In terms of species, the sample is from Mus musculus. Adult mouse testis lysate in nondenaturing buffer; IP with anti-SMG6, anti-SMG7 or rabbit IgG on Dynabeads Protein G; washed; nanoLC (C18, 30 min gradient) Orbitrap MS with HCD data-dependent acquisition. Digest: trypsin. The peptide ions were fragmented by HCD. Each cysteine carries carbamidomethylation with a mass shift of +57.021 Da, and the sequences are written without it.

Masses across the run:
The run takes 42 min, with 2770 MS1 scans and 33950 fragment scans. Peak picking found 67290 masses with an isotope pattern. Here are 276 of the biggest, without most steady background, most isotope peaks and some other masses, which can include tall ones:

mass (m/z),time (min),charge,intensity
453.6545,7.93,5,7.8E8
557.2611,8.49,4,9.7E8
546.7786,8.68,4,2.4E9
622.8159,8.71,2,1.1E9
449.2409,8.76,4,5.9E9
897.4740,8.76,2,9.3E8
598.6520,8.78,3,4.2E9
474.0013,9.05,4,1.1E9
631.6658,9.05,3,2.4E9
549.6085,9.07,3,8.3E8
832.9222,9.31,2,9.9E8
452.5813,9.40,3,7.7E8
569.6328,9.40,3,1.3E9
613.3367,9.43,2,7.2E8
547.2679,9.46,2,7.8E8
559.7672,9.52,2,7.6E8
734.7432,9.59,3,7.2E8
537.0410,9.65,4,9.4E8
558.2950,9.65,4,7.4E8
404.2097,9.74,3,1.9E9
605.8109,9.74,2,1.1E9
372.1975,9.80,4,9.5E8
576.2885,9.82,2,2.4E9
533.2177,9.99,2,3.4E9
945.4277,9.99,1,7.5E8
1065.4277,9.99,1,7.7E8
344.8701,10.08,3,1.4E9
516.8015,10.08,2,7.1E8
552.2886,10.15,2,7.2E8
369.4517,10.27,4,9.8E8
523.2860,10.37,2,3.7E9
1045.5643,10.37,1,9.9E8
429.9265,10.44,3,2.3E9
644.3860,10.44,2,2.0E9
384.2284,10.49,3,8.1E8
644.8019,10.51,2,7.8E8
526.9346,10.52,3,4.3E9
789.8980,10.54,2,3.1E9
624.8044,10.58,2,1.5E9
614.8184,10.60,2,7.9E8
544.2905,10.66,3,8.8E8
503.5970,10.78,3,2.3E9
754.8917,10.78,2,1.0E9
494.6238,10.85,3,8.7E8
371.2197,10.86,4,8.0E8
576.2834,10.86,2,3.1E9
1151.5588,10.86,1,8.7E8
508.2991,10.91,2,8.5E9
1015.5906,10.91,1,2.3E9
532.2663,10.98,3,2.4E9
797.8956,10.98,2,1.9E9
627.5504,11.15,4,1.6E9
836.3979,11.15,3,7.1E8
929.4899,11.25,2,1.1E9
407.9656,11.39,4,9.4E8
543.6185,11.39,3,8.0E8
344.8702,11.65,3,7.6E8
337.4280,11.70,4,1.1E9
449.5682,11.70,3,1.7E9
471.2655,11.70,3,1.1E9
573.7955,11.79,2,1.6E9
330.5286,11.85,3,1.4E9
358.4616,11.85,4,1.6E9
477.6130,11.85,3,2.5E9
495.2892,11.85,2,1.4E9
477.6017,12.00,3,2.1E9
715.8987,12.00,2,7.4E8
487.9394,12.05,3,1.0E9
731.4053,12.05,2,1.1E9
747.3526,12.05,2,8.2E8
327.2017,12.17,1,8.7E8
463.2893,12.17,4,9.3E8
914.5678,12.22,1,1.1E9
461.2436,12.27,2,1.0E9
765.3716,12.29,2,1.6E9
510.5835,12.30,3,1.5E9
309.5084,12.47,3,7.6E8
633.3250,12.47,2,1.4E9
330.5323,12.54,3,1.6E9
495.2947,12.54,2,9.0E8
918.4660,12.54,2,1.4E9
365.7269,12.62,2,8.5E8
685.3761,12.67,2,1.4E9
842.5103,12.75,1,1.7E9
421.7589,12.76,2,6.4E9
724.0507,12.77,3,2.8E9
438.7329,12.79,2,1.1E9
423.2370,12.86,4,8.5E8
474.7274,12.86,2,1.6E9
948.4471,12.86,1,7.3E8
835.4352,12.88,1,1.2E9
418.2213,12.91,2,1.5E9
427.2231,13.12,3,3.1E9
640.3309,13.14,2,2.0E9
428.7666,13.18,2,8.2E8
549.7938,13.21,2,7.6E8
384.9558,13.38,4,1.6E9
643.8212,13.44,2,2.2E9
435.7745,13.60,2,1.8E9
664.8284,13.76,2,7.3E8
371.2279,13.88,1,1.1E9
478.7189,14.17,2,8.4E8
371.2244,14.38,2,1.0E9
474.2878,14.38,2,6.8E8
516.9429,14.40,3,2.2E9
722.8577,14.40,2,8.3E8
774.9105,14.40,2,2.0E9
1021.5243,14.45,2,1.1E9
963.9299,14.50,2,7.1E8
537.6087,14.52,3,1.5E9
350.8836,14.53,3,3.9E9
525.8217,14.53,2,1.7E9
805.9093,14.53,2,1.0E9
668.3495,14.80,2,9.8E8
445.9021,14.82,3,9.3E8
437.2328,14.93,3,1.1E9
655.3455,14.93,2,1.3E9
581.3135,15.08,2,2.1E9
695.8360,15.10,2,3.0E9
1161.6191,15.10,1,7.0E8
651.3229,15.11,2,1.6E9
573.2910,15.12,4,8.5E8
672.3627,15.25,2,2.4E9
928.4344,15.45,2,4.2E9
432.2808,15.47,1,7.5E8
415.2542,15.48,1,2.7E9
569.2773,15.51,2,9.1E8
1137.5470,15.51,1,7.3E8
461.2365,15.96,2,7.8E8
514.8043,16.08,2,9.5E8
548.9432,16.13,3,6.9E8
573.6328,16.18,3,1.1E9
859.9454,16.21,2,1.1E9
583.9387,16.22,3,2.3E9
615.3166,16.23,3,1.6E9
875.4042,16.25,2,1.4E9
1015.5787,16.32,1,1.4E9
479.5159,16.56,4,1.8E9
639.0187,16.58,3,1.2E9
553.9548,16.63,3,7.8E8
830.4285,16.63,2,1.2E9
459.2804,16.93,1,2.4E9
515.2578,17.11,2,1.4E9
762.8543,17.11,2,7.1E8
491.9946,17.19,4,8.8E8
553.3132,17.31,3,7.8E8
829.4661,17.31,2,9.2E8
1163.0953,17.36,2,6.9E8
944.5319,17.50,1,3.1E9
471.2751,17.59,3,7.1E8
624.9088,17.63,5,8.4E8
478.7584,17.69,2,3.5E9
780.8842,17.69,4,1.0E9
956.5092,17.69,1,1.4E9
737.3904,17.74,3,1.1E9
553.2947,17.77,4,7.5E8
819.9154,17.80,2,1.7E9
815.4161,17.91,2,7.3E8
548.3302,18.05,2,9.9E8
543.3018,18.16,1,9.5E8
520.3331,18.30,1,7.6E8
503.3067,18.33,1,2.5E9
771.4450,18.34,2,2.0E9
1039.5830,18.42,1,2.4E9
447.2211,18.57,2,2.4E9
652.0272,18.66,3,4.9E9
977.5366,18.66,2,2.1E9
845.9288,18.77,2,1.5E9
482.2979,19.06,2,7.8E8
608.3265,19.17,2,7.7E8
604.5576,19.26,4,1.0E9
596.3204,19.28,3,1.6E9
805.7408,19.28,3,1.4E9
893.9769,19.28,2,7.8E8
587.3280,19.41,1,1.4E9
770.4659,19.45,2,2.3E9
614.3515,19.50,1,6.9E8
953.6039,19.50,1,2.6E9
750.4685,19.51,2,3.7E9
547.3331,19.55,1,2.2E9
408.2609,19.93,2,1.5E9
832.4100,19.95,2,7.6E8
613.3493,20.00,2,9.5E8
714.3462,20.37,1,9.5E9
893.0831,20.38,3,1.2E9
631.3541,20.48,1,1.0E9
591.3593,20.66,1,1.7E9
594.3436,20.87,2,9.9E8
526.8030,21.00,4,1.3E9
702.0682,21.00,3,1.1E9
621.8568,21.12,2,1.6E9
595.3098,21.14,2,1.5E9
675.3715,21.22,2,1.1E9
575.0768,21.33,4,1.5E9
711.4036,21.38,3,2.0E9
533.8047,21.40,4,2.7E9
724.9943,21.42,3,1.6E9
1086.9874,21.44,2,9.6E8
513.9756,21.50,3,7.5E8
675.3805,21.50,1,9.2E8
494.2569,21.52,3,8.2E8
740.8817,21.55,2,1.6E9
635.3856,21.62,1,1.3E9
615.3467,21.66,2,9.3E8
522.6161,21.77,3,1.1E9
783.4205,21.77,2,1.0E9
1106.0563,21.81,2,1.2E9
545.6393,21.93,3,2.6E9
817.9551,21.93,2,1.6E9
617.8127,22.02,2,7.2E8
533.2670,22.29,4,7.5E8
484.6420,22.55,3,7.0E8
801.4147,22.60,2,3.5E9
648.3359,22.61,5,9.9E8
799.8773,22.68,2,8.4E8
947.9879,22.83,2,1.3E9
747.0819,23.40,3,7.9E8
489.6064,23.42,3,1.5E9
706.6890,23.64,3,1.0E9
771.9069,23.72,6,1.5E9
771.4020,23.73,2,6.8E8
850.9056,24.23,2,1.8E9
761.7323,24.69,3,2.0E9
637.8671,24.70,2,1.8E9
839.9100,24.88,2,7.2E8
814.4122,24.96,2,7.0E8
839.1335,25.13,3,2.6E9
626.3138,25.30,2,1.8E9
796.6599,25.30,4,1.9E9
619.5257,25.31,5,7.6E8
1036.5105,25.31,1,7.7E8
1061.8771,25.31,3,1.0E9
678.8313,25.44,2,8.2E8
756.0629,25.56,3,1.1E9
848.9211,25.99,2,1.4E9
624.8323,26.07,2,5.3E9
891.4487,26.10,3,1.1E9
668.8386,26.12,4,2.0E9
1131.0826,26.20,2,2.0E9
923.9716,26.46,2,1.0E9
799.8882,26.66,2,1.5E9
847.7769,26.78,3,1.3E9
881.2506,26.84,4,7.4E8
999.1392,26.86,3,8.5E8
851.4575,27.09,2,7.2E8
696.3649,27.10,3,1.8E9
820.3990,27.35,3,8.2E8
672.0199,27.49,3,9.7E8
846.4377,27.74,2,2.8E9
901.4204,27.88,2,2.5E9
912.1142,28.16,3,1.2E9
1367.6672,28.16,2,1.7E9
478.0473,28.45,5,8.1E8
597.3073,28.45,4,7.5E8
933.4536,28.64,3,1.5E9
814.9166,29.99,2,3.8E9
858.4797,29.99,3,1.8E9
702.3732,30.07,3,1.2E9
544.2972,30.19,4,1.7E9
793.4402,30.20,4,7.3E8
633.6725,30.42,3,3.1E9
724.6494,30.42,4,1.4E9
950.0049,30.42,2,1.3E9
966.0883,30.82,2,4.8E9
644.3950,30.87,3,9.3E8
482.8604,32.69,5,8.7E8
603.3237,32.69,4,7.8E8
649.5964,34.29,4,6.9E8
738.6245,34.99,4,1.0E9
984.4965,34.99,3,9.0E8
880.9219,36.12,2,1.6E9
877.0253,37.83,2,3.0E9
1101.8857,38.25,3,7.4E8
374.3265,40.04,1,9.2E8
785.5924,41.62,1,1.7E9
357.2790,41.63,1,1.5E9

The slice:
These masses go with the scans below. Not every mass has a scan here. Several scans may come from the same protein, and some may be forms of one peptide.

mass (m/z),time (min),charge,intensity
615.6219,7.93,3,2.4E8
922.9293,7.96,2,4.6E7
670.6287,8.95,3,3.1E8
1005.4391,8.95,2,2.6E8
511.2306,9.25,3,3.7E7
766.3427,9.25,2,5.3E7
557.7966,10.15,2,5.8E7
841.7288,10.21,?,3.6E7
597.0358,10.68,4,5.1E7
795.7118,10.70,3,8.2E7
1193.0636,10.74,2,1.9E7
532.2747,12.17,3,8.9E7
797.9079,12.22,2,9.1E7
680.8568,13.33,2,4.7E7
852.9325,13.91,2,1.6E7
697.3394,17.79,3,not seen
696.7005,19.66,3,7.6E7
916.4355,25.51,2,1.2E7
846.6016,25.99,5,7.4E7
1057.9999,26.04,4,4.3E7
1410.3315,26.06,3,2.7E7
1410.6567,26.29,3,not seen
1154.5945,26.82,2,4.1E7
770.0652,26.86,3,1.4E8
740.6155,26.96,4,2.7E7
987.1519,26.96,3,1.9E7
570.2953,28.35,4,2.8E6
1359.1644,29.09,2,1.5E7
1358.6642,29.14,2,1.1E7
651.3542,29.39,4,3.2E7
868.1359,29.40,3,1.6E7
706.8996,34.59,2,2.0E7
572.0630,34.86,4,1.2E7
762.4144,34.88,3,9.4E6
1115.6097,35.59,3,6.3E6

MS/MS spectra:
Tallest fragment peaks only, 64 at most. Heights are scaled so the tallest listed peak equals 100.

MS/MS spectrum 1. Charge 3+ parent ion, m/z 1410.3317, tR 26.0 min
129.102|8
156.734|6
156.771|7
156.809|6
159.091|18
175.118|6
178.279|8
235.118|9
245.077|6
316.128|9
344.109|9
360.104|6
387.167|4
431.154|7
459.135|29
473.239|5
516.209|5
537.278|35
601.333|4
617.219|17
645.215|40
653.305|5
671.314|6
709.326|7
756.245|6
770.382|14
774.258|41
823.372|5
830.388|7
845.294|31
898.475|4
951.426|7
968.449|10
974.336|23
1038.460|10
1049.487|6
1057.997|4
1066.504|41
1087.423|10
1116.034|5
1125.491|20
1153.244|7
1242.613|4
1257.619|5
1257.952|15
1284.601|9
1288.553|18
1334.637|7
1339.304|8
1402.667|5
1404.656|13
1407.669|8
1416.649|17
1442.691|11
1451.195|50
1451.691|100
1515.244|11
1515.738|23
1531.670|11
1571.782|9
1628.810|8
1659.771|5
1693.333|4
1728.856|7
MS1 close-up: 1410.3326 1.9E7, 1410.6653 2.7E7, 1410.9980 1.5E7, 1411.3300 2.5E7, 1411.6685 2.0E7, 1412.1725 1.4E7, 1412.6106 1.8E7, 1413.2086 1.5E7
Best candidate: [Acetyl]-GDEDWEAEILKPHVSSYVPVFEKDKYSSGANGDTFNR, probability 0.99
Source protein: ATP-dependent RNA helicase DDX4 (Ddx4, Q61496)
Fragment assignments: 159.091 is immonium W, 175.118 is y1, 235.118 is internal PH, 245.077 is internal DE, 316.128 is internal WE, 344.109 is b3, 360.104 is internal DED, 387.167 is internal WEA, 431.154 is internal EDW, 459.135 is b4, 473.239 is internal PVFE, 516.209 is internal WEAE, 537.278 is y4, 601.333 is internal PVFEK, 617.219 is a5, 645.215 is b5, 671.314 is internal PHVSSY, 709.326 is y6, 756.245 is b6-18, 774.258 is b6, 823.372 is y7, 830.388 is y15^2, 845.294 is b7, 951.426 is y9, 968.449 is y17^2, 974.336 is b8, 1038.460 is y10, 1049.487 is b18^2, 1057.997 is y19-17^2, 1066.504 is y19^2, 1087.423 is b9, 1116.034 is y20^2, 1125.491 is y11, 1284.601 is y23^2, 1288.553 is y12, 1402.667 is y25^2, 1404.656 is precursor-17^3, 1416.649 is y13, 1442.691 is y26-17^2, 1451.195 is y26^2, 1451.691 is y26^2 13C, 1515.244 is y27^2, 1515.738 is y27^2 13C, 1531.670 is y14, 1571.782 is y28^2, 1659.771 is y15

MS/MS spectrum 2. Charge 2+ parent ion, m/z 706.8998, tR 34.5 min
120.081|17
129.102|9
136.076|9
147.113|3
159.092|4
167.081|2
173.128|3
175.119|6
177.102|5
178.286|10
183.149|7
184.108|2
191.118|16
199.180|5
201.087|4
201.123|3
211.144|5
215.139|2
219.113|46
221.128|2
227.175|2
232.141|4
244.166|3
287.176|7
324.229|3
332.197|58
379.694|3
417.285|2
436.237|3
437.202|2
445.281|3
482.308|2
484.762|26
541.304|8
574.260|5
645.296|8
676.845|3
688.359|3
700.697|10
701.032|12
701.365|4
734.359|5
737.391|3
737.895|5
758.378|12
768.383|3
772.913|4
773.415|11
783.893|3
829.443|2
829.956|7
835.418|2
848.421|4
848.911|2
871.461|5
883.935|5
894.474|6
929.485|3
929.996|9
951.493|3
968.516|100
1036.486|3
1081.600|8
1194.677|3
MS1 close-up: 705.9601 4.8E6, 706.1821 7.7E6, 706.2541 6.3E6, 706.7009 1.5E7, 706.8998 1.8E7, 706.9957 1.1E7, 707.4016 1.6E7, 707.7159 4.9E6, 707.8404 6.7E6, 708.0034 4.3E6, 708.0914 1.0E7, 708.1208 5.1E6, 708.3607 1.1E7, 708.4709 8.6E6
Best candidate: AFLLPILAHMMR, probability 0.99
Source protein: ATP-dependent RNA helicase DDX4 (Ddx4, Q61496)
Fragment assignments: 120.081 is immonium F, 175.119 is y1, 183.149 is internal LP-28, 191.118 is a2, 199.180 is internal LL-28, 211.144 is internal LP, 219.113 is b2, 227.175 is internal LL, 324.229 is internal LLP, 332.197 is b3, 379.694 is y6^2, 417.285 is a4, 436.237 is y7^2, 437.202 is y3, 445.281 is b4, 484.762 is y8^2, 541.304 is y9^2, 574.260 is y4, 645.296 is y5, 758.378 is y6, 871.461 is y7, 951.493 is y8-17, 968.516 is y8, 1081.600 is y9, 1194.677 is y10

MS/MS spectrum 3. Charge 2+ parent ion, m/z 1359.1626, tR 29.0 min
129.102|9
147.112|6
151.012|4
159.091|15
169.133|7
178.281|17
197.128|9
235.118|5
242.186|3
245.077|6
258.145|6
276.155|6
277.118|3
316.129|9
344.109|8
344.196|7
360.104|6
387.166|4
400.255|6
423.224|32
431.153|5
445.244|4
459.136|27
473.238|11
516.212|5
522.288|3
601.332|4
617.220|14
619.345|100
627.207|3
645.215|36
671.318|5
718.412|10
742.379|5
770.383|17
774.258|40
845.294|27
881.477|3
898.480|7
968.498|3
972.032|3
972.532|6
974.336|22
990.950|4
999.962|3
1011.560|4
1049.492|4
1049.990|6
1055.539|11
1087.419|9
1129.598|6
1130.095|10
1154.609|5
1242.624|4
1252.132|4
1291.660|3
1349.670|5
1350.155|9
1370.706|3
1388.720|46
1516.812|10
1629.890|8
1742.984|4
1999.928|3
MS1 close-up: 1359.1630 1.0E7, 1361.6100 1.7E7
Best candidate: [Carbamyl]-GDEDWEAEILKPHVSSYVPVFEK, probability 0.45
Source protein: ATP-dependent RNA helicase DDX4 (Ddx4, Q61496), if the peptide is right
Fragment assignments: 129.102 is y1-18, 147.112 is y1, 159.091 is immonium W, 169.133 is internal VP-28, 197.128 is internal VP, 235.118 is internal PH, 242.186 is internal LK, 245.077 is internal DE, 258.145 is y2-18, 276.155 is y2, 277.118 is internal FE, 316.129 is internal WE, 344.196 is internal PVF, 360.104 is internal DED, 387.166 is internal WEA, 423.224 is y3, 431.153 is internal EDW, 473.238 is internal PVFE, 516.212 is internal WEAE, 522.288 is y4, 601.332 is y5-18, 619.345 is y5, 671.318 is internal PHVSSY, 718.412 is y6, 881.477 is y7, 968.498 is y8, 972.032 is y17^2, 972.532 is y17^2 13C, 1049.990 is b18^2, 1055.539 is y9, 1129.598 is y19^2, 1130.095 is y19^2 13C, 1154.609 is y10, 1242.624 is y21-18^2, 1291.660 is y11, 1350.155 is precursor-18^2, 1370.706 is y12-18, 1388.720 is y12, 1516.812 is y13, 1629.890 is y14, 1742.984 is y15

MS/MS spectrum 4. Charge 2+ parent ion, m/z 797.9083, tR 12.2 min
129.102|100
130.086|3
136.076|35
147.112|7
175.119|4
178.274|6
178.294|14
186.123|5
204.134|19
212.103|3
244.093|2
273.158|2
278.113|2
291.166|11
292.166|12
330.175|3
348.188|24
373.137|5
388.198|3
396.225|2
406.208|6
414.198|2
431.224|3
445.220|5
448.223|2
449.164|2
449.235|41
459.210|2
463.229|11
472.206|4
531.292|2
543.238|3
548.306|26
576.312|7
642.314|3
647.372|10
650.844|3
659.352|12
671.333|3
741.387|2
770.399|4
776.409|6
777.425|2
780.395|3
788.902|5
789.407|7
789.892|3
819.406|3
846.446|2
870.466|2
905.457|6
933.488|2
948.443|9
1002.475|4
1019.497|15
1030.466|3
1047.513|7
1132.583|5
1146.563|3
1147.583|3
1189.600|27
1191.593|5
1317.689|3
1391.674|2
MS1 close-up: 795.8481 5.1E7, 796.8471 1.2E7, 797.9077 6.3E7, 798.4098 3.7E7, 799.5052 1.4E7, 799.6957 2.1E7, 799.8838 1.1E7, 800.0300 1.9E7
Best candidate: GGYKGLNEEVVTGSGK, probability 0.99
Source protein: ATP-dependent RNA helicase DDX4 (Ddx4, Q61496)
Fragment assignments: 129.102 is y1-18, 130.086 is y1-17, 136.076 is immonium Y, 147.112 is y1, 186.123 is y2-18, 204.134 is y2, 244.093 is internal NE, 273.158 is y3-18, 278.113 is b3, 291.166 is y3, 292.166 is internal YK, 330.175 is y4-18, 348.188 is y4, 373.137 is internal NEE, 388.198 is b4-18, 406.208 is b4, 414.198 is internal GLNE, 431.224 is y5-18, 445.220 is b5-18, 449.235 is y5, 463.229 is b5, 472.206 is internal NEEV, 548.306 is y6, 576.312 is b6, 647.372 is y7, 650.844 is y13-17^2, 659.352 is y13^2, 776.409 is y8, 788.902 is precursor-18^2, 789.407 is precursor-18^2 13C, 819.406 is b8, 905.457 is y9, 948.443 is b9, 1002.475 is y10-17, 1019.497 is y10, 1047.513 is b10, 1132.583 is y11, 1189.600 is y12, 1317.689 is y13, 1391.674 is b14

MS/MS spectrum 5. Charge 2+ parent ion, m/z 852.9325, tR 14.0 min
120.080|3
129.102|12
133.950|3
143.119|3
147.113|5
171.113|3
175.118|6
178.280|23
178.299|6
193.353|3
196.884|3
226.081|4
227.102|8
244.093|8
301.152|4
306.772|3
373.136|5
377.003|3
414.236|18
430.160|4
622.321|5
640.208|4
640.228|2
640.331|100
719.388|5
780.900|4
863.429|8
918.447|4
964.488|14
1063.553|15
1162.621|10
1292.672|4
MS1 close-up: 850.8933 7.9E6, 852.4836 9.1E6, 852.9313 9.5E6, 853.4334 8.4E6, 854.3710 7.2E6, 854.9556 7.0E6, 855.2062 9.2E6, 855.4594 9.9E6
Best candidate: GLNEEVVTGSGKNSWK, probability 0.90
Source protein: ATP-dependent RNA helicase DDX4 (Ddx4, Q61496)
Fragment assignments: 129.102 is y1-18, 143.119 is a2, 147.113 is y1, 171.113 is b2, 373.136 is internal NEE, 719.388 is y6, 863.429 is y8, 964.488 is y9, 1063.553 is y10, 1162.621 is y11

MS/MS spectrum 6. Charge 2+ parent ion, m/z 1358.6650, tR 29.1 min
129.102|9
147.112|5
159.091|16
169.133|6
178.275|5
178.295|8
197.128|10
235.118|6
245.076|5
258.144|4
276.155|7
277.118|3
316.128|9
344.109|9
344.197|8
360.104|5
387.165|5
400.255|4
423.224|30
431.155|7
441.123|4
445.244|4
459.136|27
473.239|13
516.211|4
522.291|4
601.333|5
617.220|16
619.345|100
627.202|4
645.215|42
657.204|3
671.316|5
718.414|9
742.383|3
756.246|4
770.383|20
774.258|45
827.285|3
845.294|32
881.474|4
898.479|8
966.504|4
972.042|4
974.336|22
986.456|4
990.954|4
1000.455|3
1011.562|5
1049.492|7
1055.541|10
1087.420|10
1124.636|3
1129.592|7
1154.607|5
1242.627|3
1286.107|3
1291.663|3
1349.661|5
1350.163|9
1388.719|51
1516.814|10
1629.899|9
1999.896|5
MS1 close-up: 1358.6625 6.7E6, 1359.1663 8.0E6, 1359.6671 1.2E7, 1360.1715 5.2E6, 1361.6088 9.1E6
Against scan 1, this peptide measures about 1512.66 Da lighter. Recurring here: that scan's b3, b4, b5, b6, b7, b8, b9 and b18^2. Moved by the same mass: that scan's y15 to 147.112 (y1 here).
Best candidate: [Acetyl]-GDEDWEAEILKPHVSSYVPVFEK, probability 0.99
Source protein: ATP-dependent RNA helicase DDX4 (Ddx4, Q61496)
Fragment assignments: 129.102 is y1-18, 147.112 is y1, 159.091 is immonium W, 169.133 is internal VP-28, 197.128 is internal VP, 235.118 is internal PH, 245.076 is internal DE, 258.144 is y2-18, 276.155 is y2, 277.118 is internal FE, 316.128 is internal WE, 344.109 is b3, 344.197 is internal PVF, 360.104 is internal DED, 387.165 is internal WEA, 423.224 is y3, 431.155 is internal EDW, 441.123 is b4-18, 459.136 is b4, 473.239 is internal PVFE, 516.211 is internal WEAE, 522.291 is y4, 601.333 is y5-18, 617.220 is a5, 619.345 is y5, 627.202 is b5-18, 645.215 is b5, 671.316 is internal PHVSSY, 718.414 is y6, 756.246 is b6-18, 774.258 is b6, 827.285 is b7-18, 845.294 is b7, 881.474 is y7, 972.042 is y17^2, 974.336 is b8, 990.954 is b17-18^2, 1049.492 is b18^2, 1055.541 is y9, 1087.420 is b9, 1129.592 is y19^2, 1154.607 is y10, 1242.627 is y21-18^2, 1291.663 is y11, 1349.661 is precursor-18^2, 1350.163 is precursor-18^2 13C, 1388.719 is y12, 1516.814 is y13, 1629.899 is y14

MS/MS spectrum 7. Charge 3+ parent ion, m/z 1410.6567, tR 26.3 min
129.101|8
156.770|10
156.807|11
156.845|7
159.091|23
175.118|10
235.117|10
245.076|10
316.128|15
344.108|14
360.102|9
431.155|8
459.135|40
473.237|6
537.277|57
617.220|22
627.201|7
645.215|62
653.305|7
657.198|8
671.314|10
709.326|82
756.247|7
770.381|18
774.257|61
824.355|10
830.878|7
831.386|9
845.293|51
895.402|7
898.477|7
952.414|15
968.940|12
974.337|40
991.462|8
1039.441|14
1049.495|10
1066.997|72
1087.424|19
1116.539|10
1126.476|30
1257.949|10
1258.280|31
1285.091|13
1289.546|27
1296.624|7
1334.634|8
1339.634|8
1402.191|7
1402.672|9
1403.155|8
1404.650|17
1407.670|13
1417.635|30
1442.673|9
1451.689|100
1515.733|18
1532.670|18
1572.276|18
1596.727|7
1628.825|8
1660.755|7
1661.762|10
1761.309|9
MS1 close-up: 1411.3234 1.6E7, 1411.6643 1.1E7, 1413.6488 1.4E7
Best candidate: not identified

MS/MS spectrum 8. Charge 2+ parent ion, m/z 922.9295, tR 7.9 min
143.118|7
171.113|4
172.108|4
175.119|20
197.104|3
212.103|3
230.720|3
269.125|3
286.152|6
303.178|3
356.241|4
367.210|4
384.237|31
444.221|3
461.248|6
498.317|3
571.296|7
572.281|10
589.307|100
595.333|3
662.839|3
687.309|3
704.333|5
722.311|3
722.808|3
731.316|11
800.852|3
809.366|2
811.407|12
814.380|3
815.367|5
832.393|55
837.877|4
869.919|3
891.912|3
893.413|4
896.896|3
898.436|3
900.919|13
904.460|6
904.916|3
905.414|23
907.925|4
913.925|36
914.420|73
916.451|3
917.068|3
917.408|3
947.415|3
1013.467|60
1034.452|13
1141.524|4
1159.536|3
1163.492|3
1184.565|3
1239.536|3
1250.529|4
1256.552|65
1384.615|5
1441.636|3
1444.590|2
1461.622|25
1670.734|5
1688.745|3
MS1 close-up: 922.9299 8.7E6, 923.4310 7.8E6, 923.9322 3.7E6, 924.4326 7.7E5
Best candidate: GLGRPNSESDQDQGTQR, probability 0.99
Source protein: ATP-dependent RNA helicase DDX4 (Ddx4, Q61496)
Fragment assignments: 143.118 is a2, 171.113 is b2, 175.119 is y1, 212.103 is internal PN, 286.152 is y2-17, 303.178 is y2, 356.241 is a4, 367.210 is b4-17, 384.237 is b4, 444.221 is y4-17, 461.248 is y4, 571.296 is y5-18, 572.281 is y5-17, 589.307 is y5, 595.333 is b6, 687.309 is y6-17, 704.333 is y6, 722.311 is y13-18^2, 722.808 is y13-17^2, 731.316 is y13^2, 800.852 is y14-17^2, 809.366 is y14^2, 811.407 is b8, 814.380 is y7-18, 815.367 is y7-17, 832.393 is y7, 837.877 is y15^2, 898.436 is b9, 913.925 is precursor-18^2, 914.420 is precursor-17^2, 947.415 is y8, 1013.467 is b10, 1034.452 is y9, 1141.524 is b11, 1163.492 is y10, 1239.536 is b12-17, 1250.529 is y11, 1256.552 is b12, 1384.615 is b13, 1441.636 is b14, 1444.590 is y13-17, 1461.622 is y13, 1670.734 is b16

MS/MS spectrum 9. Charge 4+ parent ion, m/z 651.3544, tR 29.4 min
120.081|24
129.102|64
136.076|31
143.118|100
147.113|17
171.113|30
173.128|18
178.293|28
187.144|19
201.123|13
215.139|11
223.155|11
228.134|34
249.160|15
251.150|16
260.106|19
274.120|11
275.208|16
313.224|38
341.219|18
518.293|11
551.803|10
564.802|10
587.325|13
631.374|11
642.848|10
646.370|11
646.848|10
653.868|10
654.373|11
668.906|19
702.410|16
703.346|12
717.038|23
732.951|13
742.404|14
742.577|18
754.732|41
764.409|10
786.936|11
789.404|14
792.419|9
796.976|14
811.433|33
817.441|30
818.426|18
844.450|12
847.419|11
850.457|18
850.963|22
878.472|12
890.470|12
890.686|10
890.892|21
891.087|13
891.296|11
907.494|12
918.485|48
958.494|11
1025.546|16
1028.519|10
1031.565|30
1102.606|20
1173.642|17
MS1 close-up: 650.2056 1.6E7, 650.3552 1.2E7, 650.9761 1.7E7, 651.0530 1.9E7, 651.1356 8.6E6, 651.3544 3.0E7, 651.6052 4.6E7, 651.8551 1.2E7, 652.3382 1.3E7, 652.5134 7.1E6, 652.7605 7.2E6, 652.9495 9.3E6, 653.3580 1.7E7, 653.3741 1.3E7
Best candidate: GLGILSLKQQEMMAALTDAIQDKK, probability 0.99
Source protein: Stalled ribosome sensor GCN1 (Gcn1, E9PVA8)
Fragment assignments: 129.102 is y1-18, 143.118 is a2, 147.113 is y1, 171.113 is b2, 173.128 is internal LS-28, 187.144 is internal LT-28, 201.123 is internal LS, 215.139 is internal LT, 228.134 is b3, 274.120 is internal MAA, 275.208 is y2, 313.224 is a4, 341.219 is b4, 518.293 is y4, 551.803 is y10^2, 587.325 is y11^2, 631.374 is y5, 646.848 is precursor-18^4, 702.410 is y6, 717.038 is y19^3, 754.732 is y20^3, 792.419 is y21^3, 811.433 is y22^3, 817.441 is y7, 918.485 is y8, 1031.565 is y9, 1102.606 is y10, 1173.642 is y11

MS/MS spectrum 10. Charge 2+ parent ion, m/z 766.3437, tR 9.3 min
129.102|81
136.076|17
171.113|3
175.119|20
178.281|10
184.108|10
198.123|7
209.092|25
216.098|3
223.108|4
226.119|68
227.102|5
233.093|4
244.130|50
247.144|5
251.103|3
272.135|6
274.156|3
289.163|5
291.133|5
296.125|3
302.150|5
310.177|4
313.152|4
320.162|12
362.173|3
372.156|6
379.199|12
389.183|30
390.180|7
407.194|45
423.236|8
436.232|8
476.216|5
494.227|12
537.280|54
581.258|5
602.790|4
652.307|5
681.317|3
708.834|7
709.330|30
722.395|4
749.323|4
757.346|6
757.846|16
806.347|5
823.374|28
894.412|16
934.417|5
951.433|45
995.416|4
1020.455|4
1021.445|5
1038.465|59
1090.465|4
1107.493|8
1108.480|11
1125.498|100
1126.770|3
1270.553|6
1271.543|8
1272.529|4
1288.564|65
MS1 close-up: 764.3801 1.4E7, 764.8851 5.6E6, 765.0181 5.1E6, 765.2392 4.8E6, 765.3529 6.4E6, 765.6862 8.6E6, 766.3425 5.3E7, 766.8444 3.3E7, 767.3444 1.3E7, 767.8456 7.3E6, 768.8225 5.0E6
Against scan 1, this peptide measures about 2697.30 Da lighter. The peaks in common include that scan's y1, y4, y6, y9, y10, y11 and y12.
Best candidate: DKYSSGANGDTFNR, probability 0.99
Source protein: ATP-dependent RNA helicase DDX4 (Ddx4, Q61496)
Fragment assignments: 136.076 is immonium Y, 175.119 is y1, 216.098 is internal SGA, 223.108 is internal YS-28, 226.119 is b2-18, 227.102 is b2-17, 233.093 is internal YS-18, 244.130 is b2, 251.103 is internal YS, 272.135 is y2-17, 289.163 is y2, 379.199 is a3, 389.183 is b3-18, 407.194 is b3, 436.232 is y3, 476.216 is y9^2, 494.227 is b4, 537.280 is y4, 581.258 is b5, 652.307 is y5, 708.834 is y13^2, 709.330 is y6, 757.346 is precursor-18^2, 894.412 is y8, 934.417 is y9-17, 951.433 is y9, 995.416 is b10, 1020.455 is y10-18, 1021.445 is y10-17, 1038.465 is y10, 1107.493 is y11-18, 1108.480 is y11-17, 1125.498 is y11, 1270.553 is y12-18, 1271.543 is y12-17, 1288.564 is y12

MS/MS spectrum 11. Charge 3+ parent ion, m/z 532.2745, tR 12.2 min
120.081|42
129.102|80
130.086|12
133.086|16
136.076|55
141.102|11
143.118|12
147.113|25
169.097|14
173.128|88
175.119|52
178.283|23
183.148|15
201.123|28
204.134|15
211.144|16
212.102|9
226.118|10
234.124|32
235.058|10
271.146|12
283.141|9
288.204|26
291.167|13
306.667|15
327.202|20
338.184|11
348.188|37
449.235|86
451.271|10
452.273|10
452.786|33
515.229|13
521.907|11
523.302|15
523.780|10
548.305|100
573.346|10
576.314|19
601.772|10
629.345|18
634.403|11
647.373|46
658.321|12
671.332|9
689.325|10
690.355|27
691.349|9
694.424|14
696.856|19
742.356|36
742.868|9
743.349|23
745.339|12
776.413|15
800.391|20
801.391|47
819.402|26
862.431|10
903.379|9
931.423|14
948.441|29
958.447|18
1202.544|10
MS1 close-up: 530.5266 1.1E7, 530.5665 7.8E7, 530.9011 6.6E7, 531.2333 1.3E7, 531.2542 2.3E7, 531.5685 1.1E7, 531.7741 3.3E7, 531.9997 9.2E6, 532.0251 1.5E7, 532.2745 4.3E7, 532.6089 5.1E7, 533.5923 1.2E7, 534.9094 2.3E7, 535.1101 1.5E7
The same neutral mass as scan 4, in a different charge state and at about the same time. Shared peaks include scan 4's y1, y2, y3, y4, y5, y6, y7 and y8.
Best candidate: GGYKGLNEEVVTGSGK, probability 0.99
Source protein: ATP-dependent RNA helicase DDX4 (Ddx4, Q61496)
Fragment assignments: 129.102 is y1-18, 130.086 is y1-17, 136.076 is immonium Y, 147.113 is y1, 204.134 is y2, 291.167 is y3, 348.188 is y4, 449.235 is y5, 548.305 is y6, 576.314 is b6, 647.373 is y7, 690.355 is b7, 776.413 is y8, 801.391 is b8-18, 819.402 is b8, 931.423 is b9-17, 948.441 is b9

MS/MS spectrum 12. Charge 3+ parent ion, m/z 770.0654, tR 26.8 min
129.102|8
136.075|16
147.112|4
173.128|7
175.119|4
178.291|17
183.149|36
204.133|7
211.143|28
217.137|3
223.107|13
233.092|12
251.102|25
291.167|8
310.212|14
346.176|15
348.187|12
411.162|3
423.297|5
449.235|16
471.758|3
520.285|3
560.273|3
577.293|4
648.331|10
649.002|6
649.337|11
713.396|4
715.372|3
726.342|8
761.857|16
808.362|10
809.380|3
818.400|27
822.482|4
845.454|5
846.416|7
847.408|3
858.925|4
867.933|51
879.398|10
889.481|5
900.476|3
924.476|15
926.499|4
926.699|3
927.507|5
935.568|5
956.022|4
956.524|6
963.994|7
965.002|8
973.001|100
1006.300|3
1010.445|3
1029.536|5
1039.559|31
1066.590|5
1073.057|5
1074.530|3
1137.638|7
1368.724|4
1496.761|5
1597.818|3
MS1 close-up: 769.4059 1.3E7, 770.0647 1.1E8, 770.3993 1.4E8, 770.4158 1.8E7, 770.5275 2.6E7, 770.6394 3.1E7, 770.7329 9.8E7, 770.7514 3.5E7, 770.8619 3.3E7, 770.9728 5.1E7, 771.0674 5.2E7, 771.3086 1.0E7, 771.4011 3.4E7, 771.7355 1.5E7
Best candidate: YSIPIVLAGRDLMACAQTGSGK, probability 0.99
Source protein: ATP-dependent RNA helicase DDX4 (Ddx4, Q61496)
Fragment assignments: 129.102 is y1-18, 136.075 is immonium Y, 147.112 is y1, 183.149 is internal IP-28, 204.133 is y2, 211.143 is internal IP, 223.107 is a2, 233.092 is b2-18, 251.102 is b2, 291.167 is y3, 310.212 is internal PIV, 346.176 is b3-18, 348.187 is y4, 423.297 is internal IPIV, 449.235 is y5, 577.293 is y6, 648.331 is y7, 649.002 is y19^3, 649.337 is y19^3 13C, 726.342 is y14^2, 761.857 is y15^2, 808.362 is y8, 818.400 is y16^2, 858.925 is y17-18^2, 867.933 is y17^2, 879.398 is y9, 924.476 is y18^2, 963.994 is y19-18^2, 973.001 is y19^2, 1010.445 is y10, 1029.536 is y20^2, 1073.057 is y21^2

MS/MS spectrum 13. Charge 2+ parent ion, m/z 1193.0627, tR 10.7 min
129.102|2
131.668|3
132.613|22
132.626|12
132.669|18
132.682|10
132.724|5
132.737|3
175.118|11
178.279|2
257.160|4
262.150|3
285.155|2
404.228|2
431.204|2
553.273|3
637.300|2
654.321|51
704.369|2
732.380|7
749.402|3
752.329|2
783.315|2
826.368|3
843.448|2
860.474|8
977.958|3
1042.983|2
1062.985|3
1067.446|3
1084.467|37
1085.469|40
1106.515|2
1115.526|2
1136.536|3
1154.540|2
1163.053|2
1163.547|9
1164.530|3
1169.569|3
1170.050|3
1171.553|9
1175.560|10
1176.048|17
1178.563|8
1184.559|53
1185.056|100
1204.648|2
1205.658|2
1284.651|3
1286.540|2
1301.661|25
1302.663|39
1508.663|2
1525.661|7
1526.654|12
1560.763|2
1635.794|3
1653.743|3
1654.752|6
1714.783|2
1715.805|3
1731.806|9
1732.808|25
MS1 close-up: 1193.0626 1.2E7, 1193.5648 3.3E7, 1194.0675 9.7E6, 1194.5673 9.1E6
Best candidate: GGGLFGSRKPAASDSGNGDTYQSR, probability 0.90
Source protein: ATP-dependent RNA helicase DDX4 (Ddx4, Q61496)
Fragment assignments: 175.118 is y1, 257.160 is a4, 262.150 is y2, 285.155 is b4, 553.273 is y4, 637.300 is y5-17, 654.321 is y5, 732.380 is b8, 752.329 is y6-17, 826.368 is y7, 843.448 is b9-17, 860.474 is b9, 1067.446 is y10-17, 1084.467 is y10, 1085.469 is y10 13C, 1184.559 is precursor-17^2, 1185.056 is precursor-17^2 13C, 1301.661 is b14, 1302.663 is b14 13C, 1525.661 is y15, 1526.654 is y15 13C, 1653.743 is y16, 1714.783 is b19-17, 1731.806 is b19

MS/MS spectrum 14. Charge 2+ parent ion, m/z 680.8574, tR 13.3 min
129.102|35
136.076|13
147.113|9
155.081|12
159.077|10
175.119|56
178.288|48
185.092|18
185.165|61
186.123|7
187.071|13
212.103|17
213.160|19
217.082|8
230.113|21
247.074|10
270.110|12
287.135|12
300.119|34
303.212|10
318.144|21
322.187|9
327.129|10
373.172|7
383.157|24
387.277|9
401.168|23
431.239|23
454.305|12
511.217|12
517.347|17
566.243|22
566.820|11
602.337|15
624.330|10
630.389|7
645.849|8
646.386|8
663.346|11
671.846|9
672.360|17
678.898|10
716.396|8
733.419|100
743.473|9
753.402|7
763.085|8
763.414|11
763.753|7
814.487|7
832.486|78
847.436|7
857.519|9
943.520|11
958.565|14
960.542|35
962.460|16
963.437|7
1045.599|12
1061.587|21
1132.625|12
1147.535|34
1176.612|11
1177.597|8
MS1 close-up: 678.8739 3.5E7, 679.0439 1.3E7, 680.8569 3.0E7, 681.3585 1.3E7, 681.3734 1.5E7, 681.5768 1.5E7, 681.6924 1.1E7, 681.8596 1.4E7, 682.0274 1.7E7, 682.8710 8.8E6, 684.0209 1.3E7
Best candidate: [Acetyl]-AADTQVSETLKR, probability 0.99
Source protein: Stalled ribosome sensor GCN1 (Gcn1, E9PVA8)
Fragment assignments: 159.077 is internal AD-28, 175.119 is y1, 185.092 is b2, 187.071 is internal AD, 212.103 is internal TQ-18, 217.082 is internal DT, 230.113 is internal TQ, 300.119 is b3, 303.212 is y2, 373.172 is a4, 383.157 is b4-18, 401.168 is b4, 511.217 is b5-18, 517.347 is y4, 624.330 is y11^2, 646.386 is y5, 671.846 is precursor-18^2, 716.396 is y6-17, 733.419 is y6, 814.487 is y7-18, 832.486 is y7, 943.520 is y8-17, 960.542 is y8, 1061.587 is y9, 1176.612 is y10

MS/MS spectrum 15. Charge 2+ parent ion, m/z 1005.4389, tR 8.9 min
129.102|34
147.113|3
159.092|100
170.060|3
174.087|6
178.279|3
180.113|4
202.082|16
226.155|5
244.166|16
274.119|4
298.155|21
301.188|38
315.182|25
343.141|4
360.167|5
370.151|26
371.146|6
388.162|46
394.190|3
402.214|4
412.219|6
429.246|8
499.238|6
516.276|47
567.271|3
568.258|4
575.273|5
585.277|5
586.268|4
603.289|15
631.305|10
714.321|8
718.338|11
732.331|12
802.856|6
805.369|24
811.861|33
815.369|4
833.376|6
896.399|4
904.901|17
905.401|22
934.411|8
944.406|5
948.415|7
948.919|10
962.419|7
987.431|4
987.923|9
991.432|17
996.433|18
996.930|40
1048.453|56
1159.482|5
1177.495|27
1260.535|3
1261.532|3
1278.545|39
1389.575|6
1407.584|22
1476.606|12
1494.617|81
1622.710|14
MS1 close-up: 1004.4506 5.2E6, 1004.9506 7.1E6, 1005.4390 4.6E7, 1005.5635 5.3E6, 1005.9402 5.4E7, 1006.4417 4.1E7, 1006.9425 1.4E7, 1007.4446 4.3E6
Best candidate: NSWKSETEGGESSDSQGPK, probability 0.99
Source protein: ATP-dependent RNA helicase DDX4 (Ddx4, Q61496)
Fragment assignments: 129.102 is y1-18, 147.113 is y1, 159.092 is immonium W, 174.087 is a2, 202.082 is b2, 226.155 is y2-18, 244.166 is y2, 274.119 is internal SW, 301.188 is y3, 315.182 is internal WK, 360.167 is a3, 370.151 is b3-18, 388.162 is b3, 402.214 is internal SWK, 412.219 is y4-17, 429.246 is y4, 516.276 is y5, 585.277 is b5-18, 586.268 is b5-17, 603.289 is b5, 631.305 is y6, 714.321 is b6-18, 718.338 is y7, 732.331 is b6, 802.856 is y16-18^2, 805.369 is y8, 811.861 is y16^2, 815.369 is b7-18, 833.376 is b7, 904.901 is y17^2, 905.401 is y17^2 13C, 934.411 is y9, 944.406 is b8-18, 948.415 is y18^2, 948.919 is y18^2 13C, 962.419 is b8, 991.432 is y10, 996.433 is precursor-18^2, 996.930 is precursor-17^2, 1048.453 is y11, 1159.482 is y12-18, 1177.495 is y12, 1260.535 is y13-18, 1261.532 is y13-18 13C, 1278.545 is y13, 1389.575 is y14-18, 1407.584 is y14, 1622.710 is y16

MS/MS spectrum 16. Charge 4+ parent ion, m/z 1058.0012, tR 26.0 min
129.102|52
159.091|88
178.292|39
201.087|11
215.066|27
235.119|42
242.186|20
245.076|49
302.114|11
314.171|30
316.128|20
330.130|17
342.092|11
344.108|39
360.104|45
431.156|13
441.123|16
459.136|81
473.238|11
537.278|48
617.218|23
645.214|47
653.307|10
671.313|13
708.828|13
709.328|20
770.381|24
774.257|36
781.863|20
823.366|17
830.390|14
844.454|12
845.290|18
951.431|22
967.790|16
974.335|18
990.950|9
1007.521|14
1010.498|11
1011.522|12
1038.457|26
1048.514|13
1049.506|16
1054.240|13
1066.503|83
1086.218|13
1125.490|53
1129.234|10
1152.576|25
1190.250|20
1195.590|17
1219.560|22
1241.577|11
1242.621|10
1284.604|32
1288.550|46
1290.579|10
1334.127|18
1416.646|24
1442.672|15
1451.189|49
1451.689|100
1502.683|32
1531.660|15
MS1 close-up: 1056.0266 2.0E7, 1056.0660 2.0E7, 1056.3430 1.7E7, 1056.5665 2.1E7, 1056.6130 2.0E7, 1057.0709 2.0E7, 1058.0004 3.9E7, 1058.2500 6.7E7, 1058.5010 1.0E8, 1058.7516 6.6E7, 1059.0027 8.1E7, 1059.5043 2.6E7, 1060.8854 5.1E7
The same neutral mass as scan 1, at another charge and at about the same time. Recurring here: scan 1's y11, y12, y13, y14, y15^2, y19^2, y23^2 and y26^2.
Best candidate: [Acetyl]-GDEDWEAEILKPHVSSYVPVFEKDKYSSGANGDTFNR, probability 0.99
Source protein: ATP-dependent RNA helicase DDX4 (Ddx4, Q61496)
Fragment assignments: 159.091 is immonium W, 201.087 is internal EA, 215.066 is b2, 235.119 is internal PH, 242.186 is internal LK, 245.076 is internal DE, 302.114 is internal DW, 314.171 is internal AEI, 316.128 is internal WE, 330.130 is internal EAE, 342.092 is internal DED-18, 344.108 is b3, 360.104 is internal DED, 431.156 is internal EDW, 441.123 is b4-18, 459.136 is b4, 473.238 is internal PVFE, 537.278 is y4, 617.218 is a5, 645.214 is b5, 671.313 is internal PHVSSY, 708.828 is y13^2, 709.328 is y6, 774.257 is b6, 781.863 is b13^2, 823.366 is y7, 830.390 is y15^2, 845.290 is b7, 951.431 is y9, 967.790 is y26^3, 974.335 is b8, 990.950 is b17-18^2, 1010.498 is y27^3, 1038.457 is y10, 1066.503 is y19^2, 1125.490 is y11, 1152.576 is y31^3, 1195.590 is y32^3, 1284.604 is y23^2, 1288.550 is y12, 1334.127 is y24^2, 1416.646 is y13, 1442.672 is y26-17^2, 1451.189 is y26^2, 1451.689 is y26^2 13C, 1531.660 is y14

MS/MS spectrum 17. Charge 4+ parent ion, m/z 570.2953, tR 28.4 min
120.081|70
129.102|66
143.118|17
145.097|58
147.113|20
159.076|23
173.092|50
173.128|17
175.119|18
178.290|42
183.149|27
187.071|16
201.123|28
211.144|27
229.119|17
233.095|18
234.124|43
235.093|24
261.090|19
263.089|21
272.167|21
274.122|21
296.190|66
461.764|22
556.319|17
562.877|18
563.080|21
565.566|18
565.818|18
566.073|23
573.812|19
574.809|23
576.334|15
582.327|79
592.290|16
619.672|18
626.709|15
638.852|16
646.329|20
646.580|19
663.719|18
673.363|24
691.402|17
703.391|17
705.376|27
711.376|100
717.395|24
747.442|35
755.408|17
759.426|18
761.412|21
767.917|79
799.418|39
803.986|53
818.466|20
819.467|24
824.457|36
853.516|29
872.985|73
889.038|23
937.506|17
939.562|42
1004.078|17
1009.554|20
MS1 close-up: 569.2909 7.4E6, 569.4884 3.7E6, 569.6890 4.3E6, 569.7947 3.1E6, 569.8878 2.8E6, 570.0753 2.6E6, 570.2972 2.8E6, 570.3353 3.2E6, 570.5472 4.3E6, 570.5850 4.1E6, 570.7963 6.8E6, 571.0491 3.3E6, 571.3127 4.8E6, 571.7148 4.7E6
Best candidate: AAMMEPLIGFAHGQINFFKR, probability 0.90
Source protein: DCC-interacting protein 13-beta (Appl2, Q8K3G9)
Fragment assignments: 120.081 is immonium F, 175.119 is y1, 274.122 is b3, 573.812 is y9^2, 582.327 is y15^3, 711.376 is y12^2, 767.917 is y13^2, 824.457 is y14^2, 872.985 is y15^2, 937.506 is y16^2, 1009.554 is y8

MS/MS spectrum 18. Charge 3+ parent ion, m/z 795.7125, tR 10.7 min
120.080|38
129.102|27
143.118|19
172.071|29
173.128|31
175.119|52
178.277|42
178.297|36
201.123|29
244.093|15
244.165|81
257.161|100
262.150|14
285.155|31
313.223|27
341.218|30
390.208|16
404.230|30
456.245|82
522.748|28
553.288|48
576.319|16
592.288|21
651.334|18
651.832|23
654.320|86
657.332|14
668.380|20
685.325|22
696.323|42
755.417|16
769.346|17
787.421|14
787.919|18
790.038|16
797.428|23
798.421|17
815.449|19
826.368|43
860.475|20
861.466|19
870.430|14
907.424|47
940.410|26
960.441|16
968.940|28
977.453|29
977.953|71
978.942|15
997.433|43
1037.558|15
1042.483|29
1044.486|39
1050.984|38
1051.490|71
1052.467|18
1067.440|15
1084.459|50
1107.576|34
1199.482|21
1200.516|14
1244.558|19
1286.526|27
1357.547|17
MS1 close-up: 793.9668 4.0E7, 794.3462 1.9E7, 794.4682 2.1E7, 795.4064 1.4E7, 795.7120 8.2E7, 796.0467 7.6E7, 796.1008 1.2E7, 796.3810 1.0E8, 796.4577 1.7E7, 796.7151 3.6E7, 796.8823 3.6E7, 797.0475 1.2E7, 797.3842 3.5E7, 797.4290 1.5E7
Same neutral mass as scan 13, at another charge and at about the same time. The peaks in common include scan 13's b4, b9, y1, y2, y5, y7 and y10.
Best candidate: GGGLFGSRKPAASDSGNGDTYQSR, probability 0.99
Source protein: ATP-dependent RNA helicase DDX4 (Ddx4, Q61496)
Fragment assignments: 120.080 is immonium F, 172.071 is b3, 175.119 is y1, 257.161 is a4, 262.150 is y2, 285.155 is b4, 390.208 is y3, 651.334 is b14^2, 651.832 is b14^2 13C, 654.320 is y5, 769.346 is y6, 790.038 is precursor-17^3, 826.368 is y7, 860.475 is b9, 940.410 is y8, 968.940 is y19-17^2, 977.453 is y19^2, 997.433 is y9, 1042.483 is y20-17^2, 1050.984 is y20^2, 1051.490 is y20^2 13C, 1067.440 is y10-17, 1084.459 is y10, 1199.482 is y11, 1286.526 is y12, 1357.547 is y13
Probably mixed in: TVFAEHISDECKR (2+, m/z 796.38): 201.123 is b2, 592.288 is y4, 685.325 is b6, 907.424 is y7, 1044.486 is y8

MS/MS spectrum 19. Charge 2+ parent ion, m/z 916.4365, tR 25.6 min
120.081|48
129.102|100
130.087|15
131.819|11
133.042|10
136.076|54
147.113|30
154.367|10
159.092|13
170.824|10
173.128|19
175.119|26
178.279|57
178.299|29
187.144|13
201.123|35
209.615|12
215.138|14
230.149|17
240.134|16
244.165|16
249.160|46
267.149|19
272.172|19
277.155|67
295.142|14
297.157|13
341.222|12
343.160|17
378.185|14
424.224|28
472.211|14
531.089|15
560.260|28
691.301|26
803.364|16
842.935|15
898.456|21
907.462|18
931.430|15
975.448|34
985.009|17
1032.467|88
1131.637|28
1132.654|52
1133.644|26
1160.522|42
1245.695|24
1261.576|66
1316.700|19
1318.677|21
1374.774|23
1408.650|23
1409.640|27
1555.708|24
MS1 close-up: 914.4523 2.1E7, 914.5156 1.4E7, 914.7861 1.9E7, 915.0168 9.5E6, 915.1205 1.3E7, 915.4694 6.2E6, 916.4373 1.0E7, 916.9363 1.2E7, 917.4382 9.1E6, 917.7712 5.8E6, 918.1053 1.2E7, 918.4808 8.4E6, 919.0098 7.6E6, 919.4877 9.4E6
Best candidate: LYFFTQGGNLMCQPR, probability 0.99
Source protein: DCC-interacting protein 13-beta (Appl2, Q8K3G9)
Fragment assignments: 120.081 is immonium F, 133.042 is immonium C(cam), 136.076 is immonium Y, 175.119 is y1, 249.160 is a2, 267.149 is internal FF-28, 272.172 is y2, 277.155 is b2, 295.142 is internal FF, 424.224 is b3, 560.260 is y4, 691.301 is y5, 975.448 is y8, 1032.467 is y9, 1160.522 is y10, 1261.576 is y11, 1408.650 is y12, 1555.708 is y13

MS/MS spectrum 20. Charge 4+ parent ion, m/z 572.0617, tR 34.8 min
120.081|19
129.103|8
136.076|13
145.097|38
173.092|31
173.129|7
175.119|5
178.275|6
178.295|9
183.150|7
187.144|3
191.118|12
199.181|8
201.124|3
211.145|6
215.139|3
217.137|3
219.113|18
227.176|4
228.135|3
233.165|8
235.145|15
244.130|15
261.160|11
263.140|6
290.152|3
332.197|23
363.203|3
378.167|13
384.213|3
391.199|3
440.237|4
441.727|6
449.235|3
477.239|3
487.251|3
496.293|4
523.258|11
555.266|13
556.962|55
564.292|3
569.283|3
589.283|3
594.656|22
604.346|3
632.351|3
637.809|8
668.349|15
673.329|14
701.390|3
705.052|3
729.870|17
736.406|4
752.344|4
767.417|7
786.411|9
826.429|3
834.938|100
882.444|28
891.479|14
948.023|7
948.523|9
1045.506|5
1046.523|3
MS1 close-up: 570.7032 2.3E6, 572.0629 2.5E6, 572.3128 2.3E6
Best candidate: TAAFLLPILAHMMRDGITASR, probability 0.99
Source protein: ATP-dependent RNA helicase DDX4 (Ddx4, Q61496)
Fragment assignments: 120.081 is immonium F, 145.097 is a2, 173.092 is b2, 175.119 is y1, 183.150 is internal LP-28, 187.144 is internal IT-28, 191.118 is internal AF-28, 199.181 is internal LL-28, 211.145 is internal LP, 215.139 is internal IT, 219.113 is internal AF, 227.176 is internal LL, 233.165 is internal FL-28, 244.130 is b3, 261.160 is internal FL, 290.152 is internal AAF, 332.197 is internal AFL, 363.203 is a4, 391.199 is b4, 556.962 is y15^3, 569.283 is y10^2, 594.656 is y16^3, 604.346 is y6, 632.351 is y17^3, 637.809 is y11^2, 673.329 is y12^2, 705.052 is y19^3, 729.870 is y13^2, 786.411 is y14^2, 826.429 is y15-17^2, 834.938 is y15^2, 891.479 is y16^2, 948.023 is y17^2, 948.523 is y17^2 13C

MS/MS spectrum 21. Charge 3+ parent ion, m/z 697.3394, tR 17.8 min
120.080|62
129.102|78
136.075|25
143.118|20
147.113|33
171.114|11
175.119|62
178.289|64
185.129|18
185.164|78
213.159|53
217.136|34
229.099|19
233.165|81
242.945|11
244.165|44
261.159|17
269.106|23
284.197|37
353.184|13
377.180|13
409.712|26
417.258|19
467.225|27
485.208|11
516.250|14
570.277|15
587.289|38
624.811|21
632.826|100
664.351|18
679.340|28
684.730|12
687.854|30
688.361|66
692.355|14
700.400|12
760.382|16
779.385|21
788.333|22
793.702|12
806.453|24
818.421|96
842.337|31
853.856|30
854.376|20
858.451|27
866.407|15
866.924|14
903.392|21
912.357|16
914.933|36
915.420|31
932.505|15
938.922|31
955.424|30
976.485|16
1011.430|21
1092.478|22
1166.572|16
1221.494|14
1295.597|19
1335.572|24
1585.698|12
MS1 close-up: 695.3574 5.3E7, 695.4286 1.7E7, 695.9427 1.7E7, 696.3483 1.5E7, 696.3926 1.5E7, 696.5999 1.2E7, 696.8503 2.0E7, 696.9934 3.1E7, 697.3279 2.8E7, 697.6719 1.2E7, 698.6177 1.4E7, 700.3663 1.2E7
Best candidate: FIGNECKGEHVPGFCLPK selected as M+1, probability 0.85
Source protein: Stalled ribosome sensor GCN1 (Gcn1, E9PVA8)
Fragment assignments: 120.080 is immonium F, 129.102 is y1-18, 147.113 is y1, 233.165 is a2, 244.165 is y2, 261.159 is b2, 409.712 is y7^2, 664.351 is y5, 818.421 is y7, 914.933 is y16^2, 1166.572 is y10-17

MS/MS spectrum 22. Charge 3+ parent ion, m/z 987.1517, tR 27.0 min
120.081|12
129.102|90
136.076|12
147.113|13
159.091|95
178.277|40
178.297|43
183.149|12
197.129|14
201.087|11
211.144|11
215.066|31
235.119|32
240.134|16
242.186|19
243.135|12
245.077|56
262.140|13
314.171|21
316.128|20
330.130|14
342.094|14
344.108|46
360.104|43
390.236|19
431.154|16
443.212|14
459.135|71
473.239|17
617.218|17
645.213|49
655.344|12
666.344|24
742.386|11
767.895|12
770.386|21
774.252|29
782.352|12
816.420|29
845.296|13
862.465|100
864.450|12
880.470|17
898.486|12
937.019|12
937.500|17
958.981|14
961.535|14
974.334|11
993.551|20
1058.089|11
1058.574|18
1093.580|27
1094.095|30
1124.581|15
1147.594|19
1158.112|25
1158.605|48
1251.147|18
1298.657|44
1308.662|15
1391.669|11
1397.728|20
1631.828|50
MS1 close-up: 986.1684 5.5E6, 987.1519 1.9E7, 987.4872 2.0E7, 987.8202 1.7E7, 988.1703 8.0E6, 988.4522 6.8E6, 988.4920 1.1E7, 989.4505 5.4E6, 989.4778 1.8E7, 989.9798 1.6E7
Relative to scan 6, this peptide measures about 243.12 Da heavier. Recurring here: scan 6's b3, b4, b5, b6, b7, b8 and y1. Shifted by that mass: scan 6's y3 to 666.344 (y5 here), y5 to 862.465 (y7 here), y6 to 961.535 (y8 here), y7 to 1124.581 (y9 here), y9 to 1298.657 (y11 here).
Best candidate: [Acetyl]-GDEDWEAEILKPHVSSYVPVFEKDK, probability 0.99
Source protein: ATP-dependent RNA helicase DDX4 (Ddx4, Q61496)
Fragment assignments: 120.081 is immonium F, 129.102 is y1-18, 136.076 is immonium Y, 147.113 is y1, 159.091 is immonium W, 197.129 is internal VP, 201.087 is internal EA, 215.066 is b2, 235.119 is internal PH, 242.186 is internal LK, 243.135 is internal EI, 245.077 is internal DE, 262.140 is y2, 314.171 is internal AEI, 316.128 is internal WE, 330.130 is internal EAE, 342.094 is internal DED-18, 344.108 is b3, 360.104 is internal DED, 390.236 is y3, 431.154 is internal EDW, 443.212 is internal EAEI, 459.135 is b4, 473.239 is internal PVFE, 617.218 is a5, 645.213 is b5, 666.344 is y5, 767.895 is y13^2, 774.252 is b6, 816.420 is y14^2, 845.296 is b7, 862.465 is y7, 880.470 is y15^2, 937.019 is y16^2, 961.535 is y8, 974.334 is b8, 993.551 is y17^2, 1058.089 is y18^2, 1093.580 is y19^2, 1124.581 is y9, 1158.112 is y20^2, 1158.605 is y20^2 13C, 1251.147 is y21^2, 1298.657 is y11, 1308.662 is y22^2, 1397.728 is y12, 1631.828 is y14

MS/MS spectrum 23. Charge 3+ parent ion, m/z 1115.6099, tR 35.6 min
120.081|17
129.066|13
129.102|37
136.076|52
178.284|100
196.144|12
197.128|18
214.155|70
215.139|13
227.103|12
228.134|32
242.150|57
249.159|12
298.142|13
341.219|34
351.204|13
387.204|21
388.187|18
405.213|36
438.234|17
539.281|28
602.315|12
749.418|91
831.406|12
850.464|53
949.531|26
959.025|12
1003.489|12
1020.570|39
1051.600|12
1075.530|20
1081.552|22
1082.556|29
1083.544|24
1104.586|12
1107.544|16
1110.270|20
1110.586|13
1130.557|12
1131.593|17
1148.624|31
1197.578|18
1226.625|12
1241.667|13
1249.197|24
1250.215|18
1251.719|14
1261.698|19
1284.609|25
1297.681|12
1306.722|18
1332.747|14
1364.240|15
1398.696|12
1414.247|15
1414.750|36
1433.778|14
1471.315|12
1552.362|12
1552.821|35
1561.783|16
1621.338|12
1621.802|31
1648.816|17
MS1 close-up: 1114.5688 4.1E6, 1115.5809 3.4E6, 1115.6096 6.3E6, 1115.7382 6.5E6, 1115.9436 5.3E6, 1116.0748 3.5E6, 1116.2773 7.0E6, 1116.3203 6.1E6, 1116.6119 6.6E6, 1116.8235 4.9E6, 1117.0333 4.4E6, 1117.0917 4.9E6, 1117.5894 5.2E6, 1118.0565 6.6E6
Best candidate: QIYLTDNPEAVAIKLNQTALQAVTPITSFGK, probability 0.99
Source protein: DCC-interacting protein 13-beta (Appl2, Q8K3G9)
Fragment assignments: 120.081 is immonium F, 129.102 is y1-18, 136.076 is immonium Y, 197.128 is internal LT-18, 214.155 is a2, 215.139 is internal LT, 227.103 is internal PE, 228.134 is internal LN, 242.150 is b2, 351.204 is y3, 387.204 is b3-18, 388.187 is b3-17, 405.213 is b3, 438.234 is y4, 539.281 is y5, 602.315 is b5-17, 749.418 is y7, 850.464 is y8, 949.531 is y9, 959.025 is y18^2, 1020.570 is y10, 1131.593 is y11-17, 1148.624 is y11, 1249.197 is y24^2, 1261.698 is y12, 1332.747 is y13, 1414.247 is y27^2, 1414.750 is y27^2 13C, 1433.778 is y14

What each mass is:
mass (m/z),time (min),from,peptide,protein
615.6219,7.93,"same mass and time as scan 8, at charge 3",GLGRPNSESDQDQGTQR,Ddx4
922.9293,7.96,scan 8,GLGRPNSESDQDQGTQR,Ddx4
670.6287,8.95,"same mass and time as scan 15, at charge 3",NSWKSETEGGESSDSQGPK,Ddx4
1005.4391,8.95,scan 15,NSWKSETEGGESSDSQGPK,Ddx4
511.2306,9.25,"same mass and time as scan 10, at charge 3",DKYSSGANGDTFNR,Ddx4
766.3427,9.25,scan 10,DKYSSGANGDTFNR,Ddx4
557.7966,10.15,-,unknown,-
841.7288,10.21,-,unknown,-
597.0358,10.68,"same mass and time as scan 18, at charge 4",GGGLFGSRKPAASDSGNGDTYQSR,Ddx4
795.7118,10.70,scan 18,GGGLFGSRKPAASDSGNGDTYQSR,Ddx4
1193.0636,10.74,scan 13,GGGLFGSRKPAASDSGNGDTYQSR,Ddx4
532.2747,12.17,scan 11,GGYKGLNEEVVTGSGK,Ddx4
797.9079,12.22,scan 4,GGYKGLNEEVVTGSGK,Ddx4
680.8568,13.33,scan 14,[Acetyl]-AADTQVSETLKR,Gcn1
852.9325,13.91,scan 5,GLNEEVVTGSGKNSWK,Ddx4
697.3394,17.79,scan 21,FIGNECKGEHVPGFCLPK selected as M+1,Gcn1
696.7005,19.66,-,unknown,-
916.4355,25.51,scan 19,LYFFTQGGNLMCQPR,Appl2
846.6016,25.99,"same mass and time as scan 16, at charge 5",[Acetyl]-GDEDWEAEILKPHVSSYVPVFEKDKYSSGANGDTFNR,Ddx4
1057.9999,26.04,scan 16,[Acetyl]-GDEDWEAEILKPHVSSYVPVFEKDKYSSGANGDTFNR,Ddx4
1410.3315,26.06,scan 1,[Acetyl]-GDEDWEAEILKPHVSSYVPVFEKDKYSSGANGDTFNR,Ddx4
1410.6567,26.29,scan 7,unknown,-
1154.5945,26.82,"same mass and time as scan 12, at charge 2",YSIPIVLAGRDLMACAQTGSGK,Ddx4
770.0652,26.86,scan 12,YSIPIVLAGRDLMACAQTGSGK,Ddx4
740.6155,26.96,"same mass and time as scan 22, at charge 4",[Acetyl]-GDEDWEAEILKPHVSSYVPVFEKDK,Ddx4
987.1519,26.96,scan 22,[Acetyl]-GDEDWEAEILKPHVSSYVPVFEKDK,Ddx4
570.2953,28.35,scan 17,AAMMEPLIGFAHGQINFFKR,Appl2
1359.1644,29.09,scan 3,[Carbamyl]-GDEDWEAEILKPHVSSYVPVFEK (only a guess),"Ddx4, if the peptide is right"
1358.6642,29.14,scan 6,[Acetyl]-GDEDWEAEILKPHVSSYVPVFEK,Ddx4
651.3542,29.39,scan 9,GLGILSLKQQEMMAALTDAIQDKK,Gcn1
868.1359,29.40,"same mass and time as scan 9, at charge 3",GLGILSLKQQEMMAALTDAIQDKK,Gcn1
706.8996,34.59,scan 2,AFLLPILAHMMR,Ddx4
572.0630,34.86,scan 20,TAAFLLPILAHMMRDGITASR,Ddx4
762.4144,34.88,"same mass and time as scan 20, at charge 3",TAAFLLPILAHMMRDGITASR,Ddx4
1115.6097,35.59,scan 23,QIYLTDNPEAVAIKLNQTALQAVTPITSFGK,Appl2

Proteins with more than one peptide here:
- Scans 1, 2, 4, 5, 6, 8, 10, 11, 12, 13, 15, 16, 18, 20 and 22: 12 peptides of ATP-dependent RNA helicase DDX4 (Ddx4, Q61496). These scans cover residues 2-38, 136-176, 182-216 and 290-332 of its 702 residues. Scan 3 may belong here too.
- Scans 9, 14 and 21: 3 peptides of Stalled ribosome sensor GCN1 (Gcn1, E9PVA8). These scans cover residues 2-13, 1407-1430 and 2241-2258 of its 2671 residues.
- Scans 17, 19 and 23: 3 peptides of DCC-interacting protein 13-beta (Appl2, Q8K3G9). These scans cover residues 194-213, 300-314 and 376-406 of its 662 residues.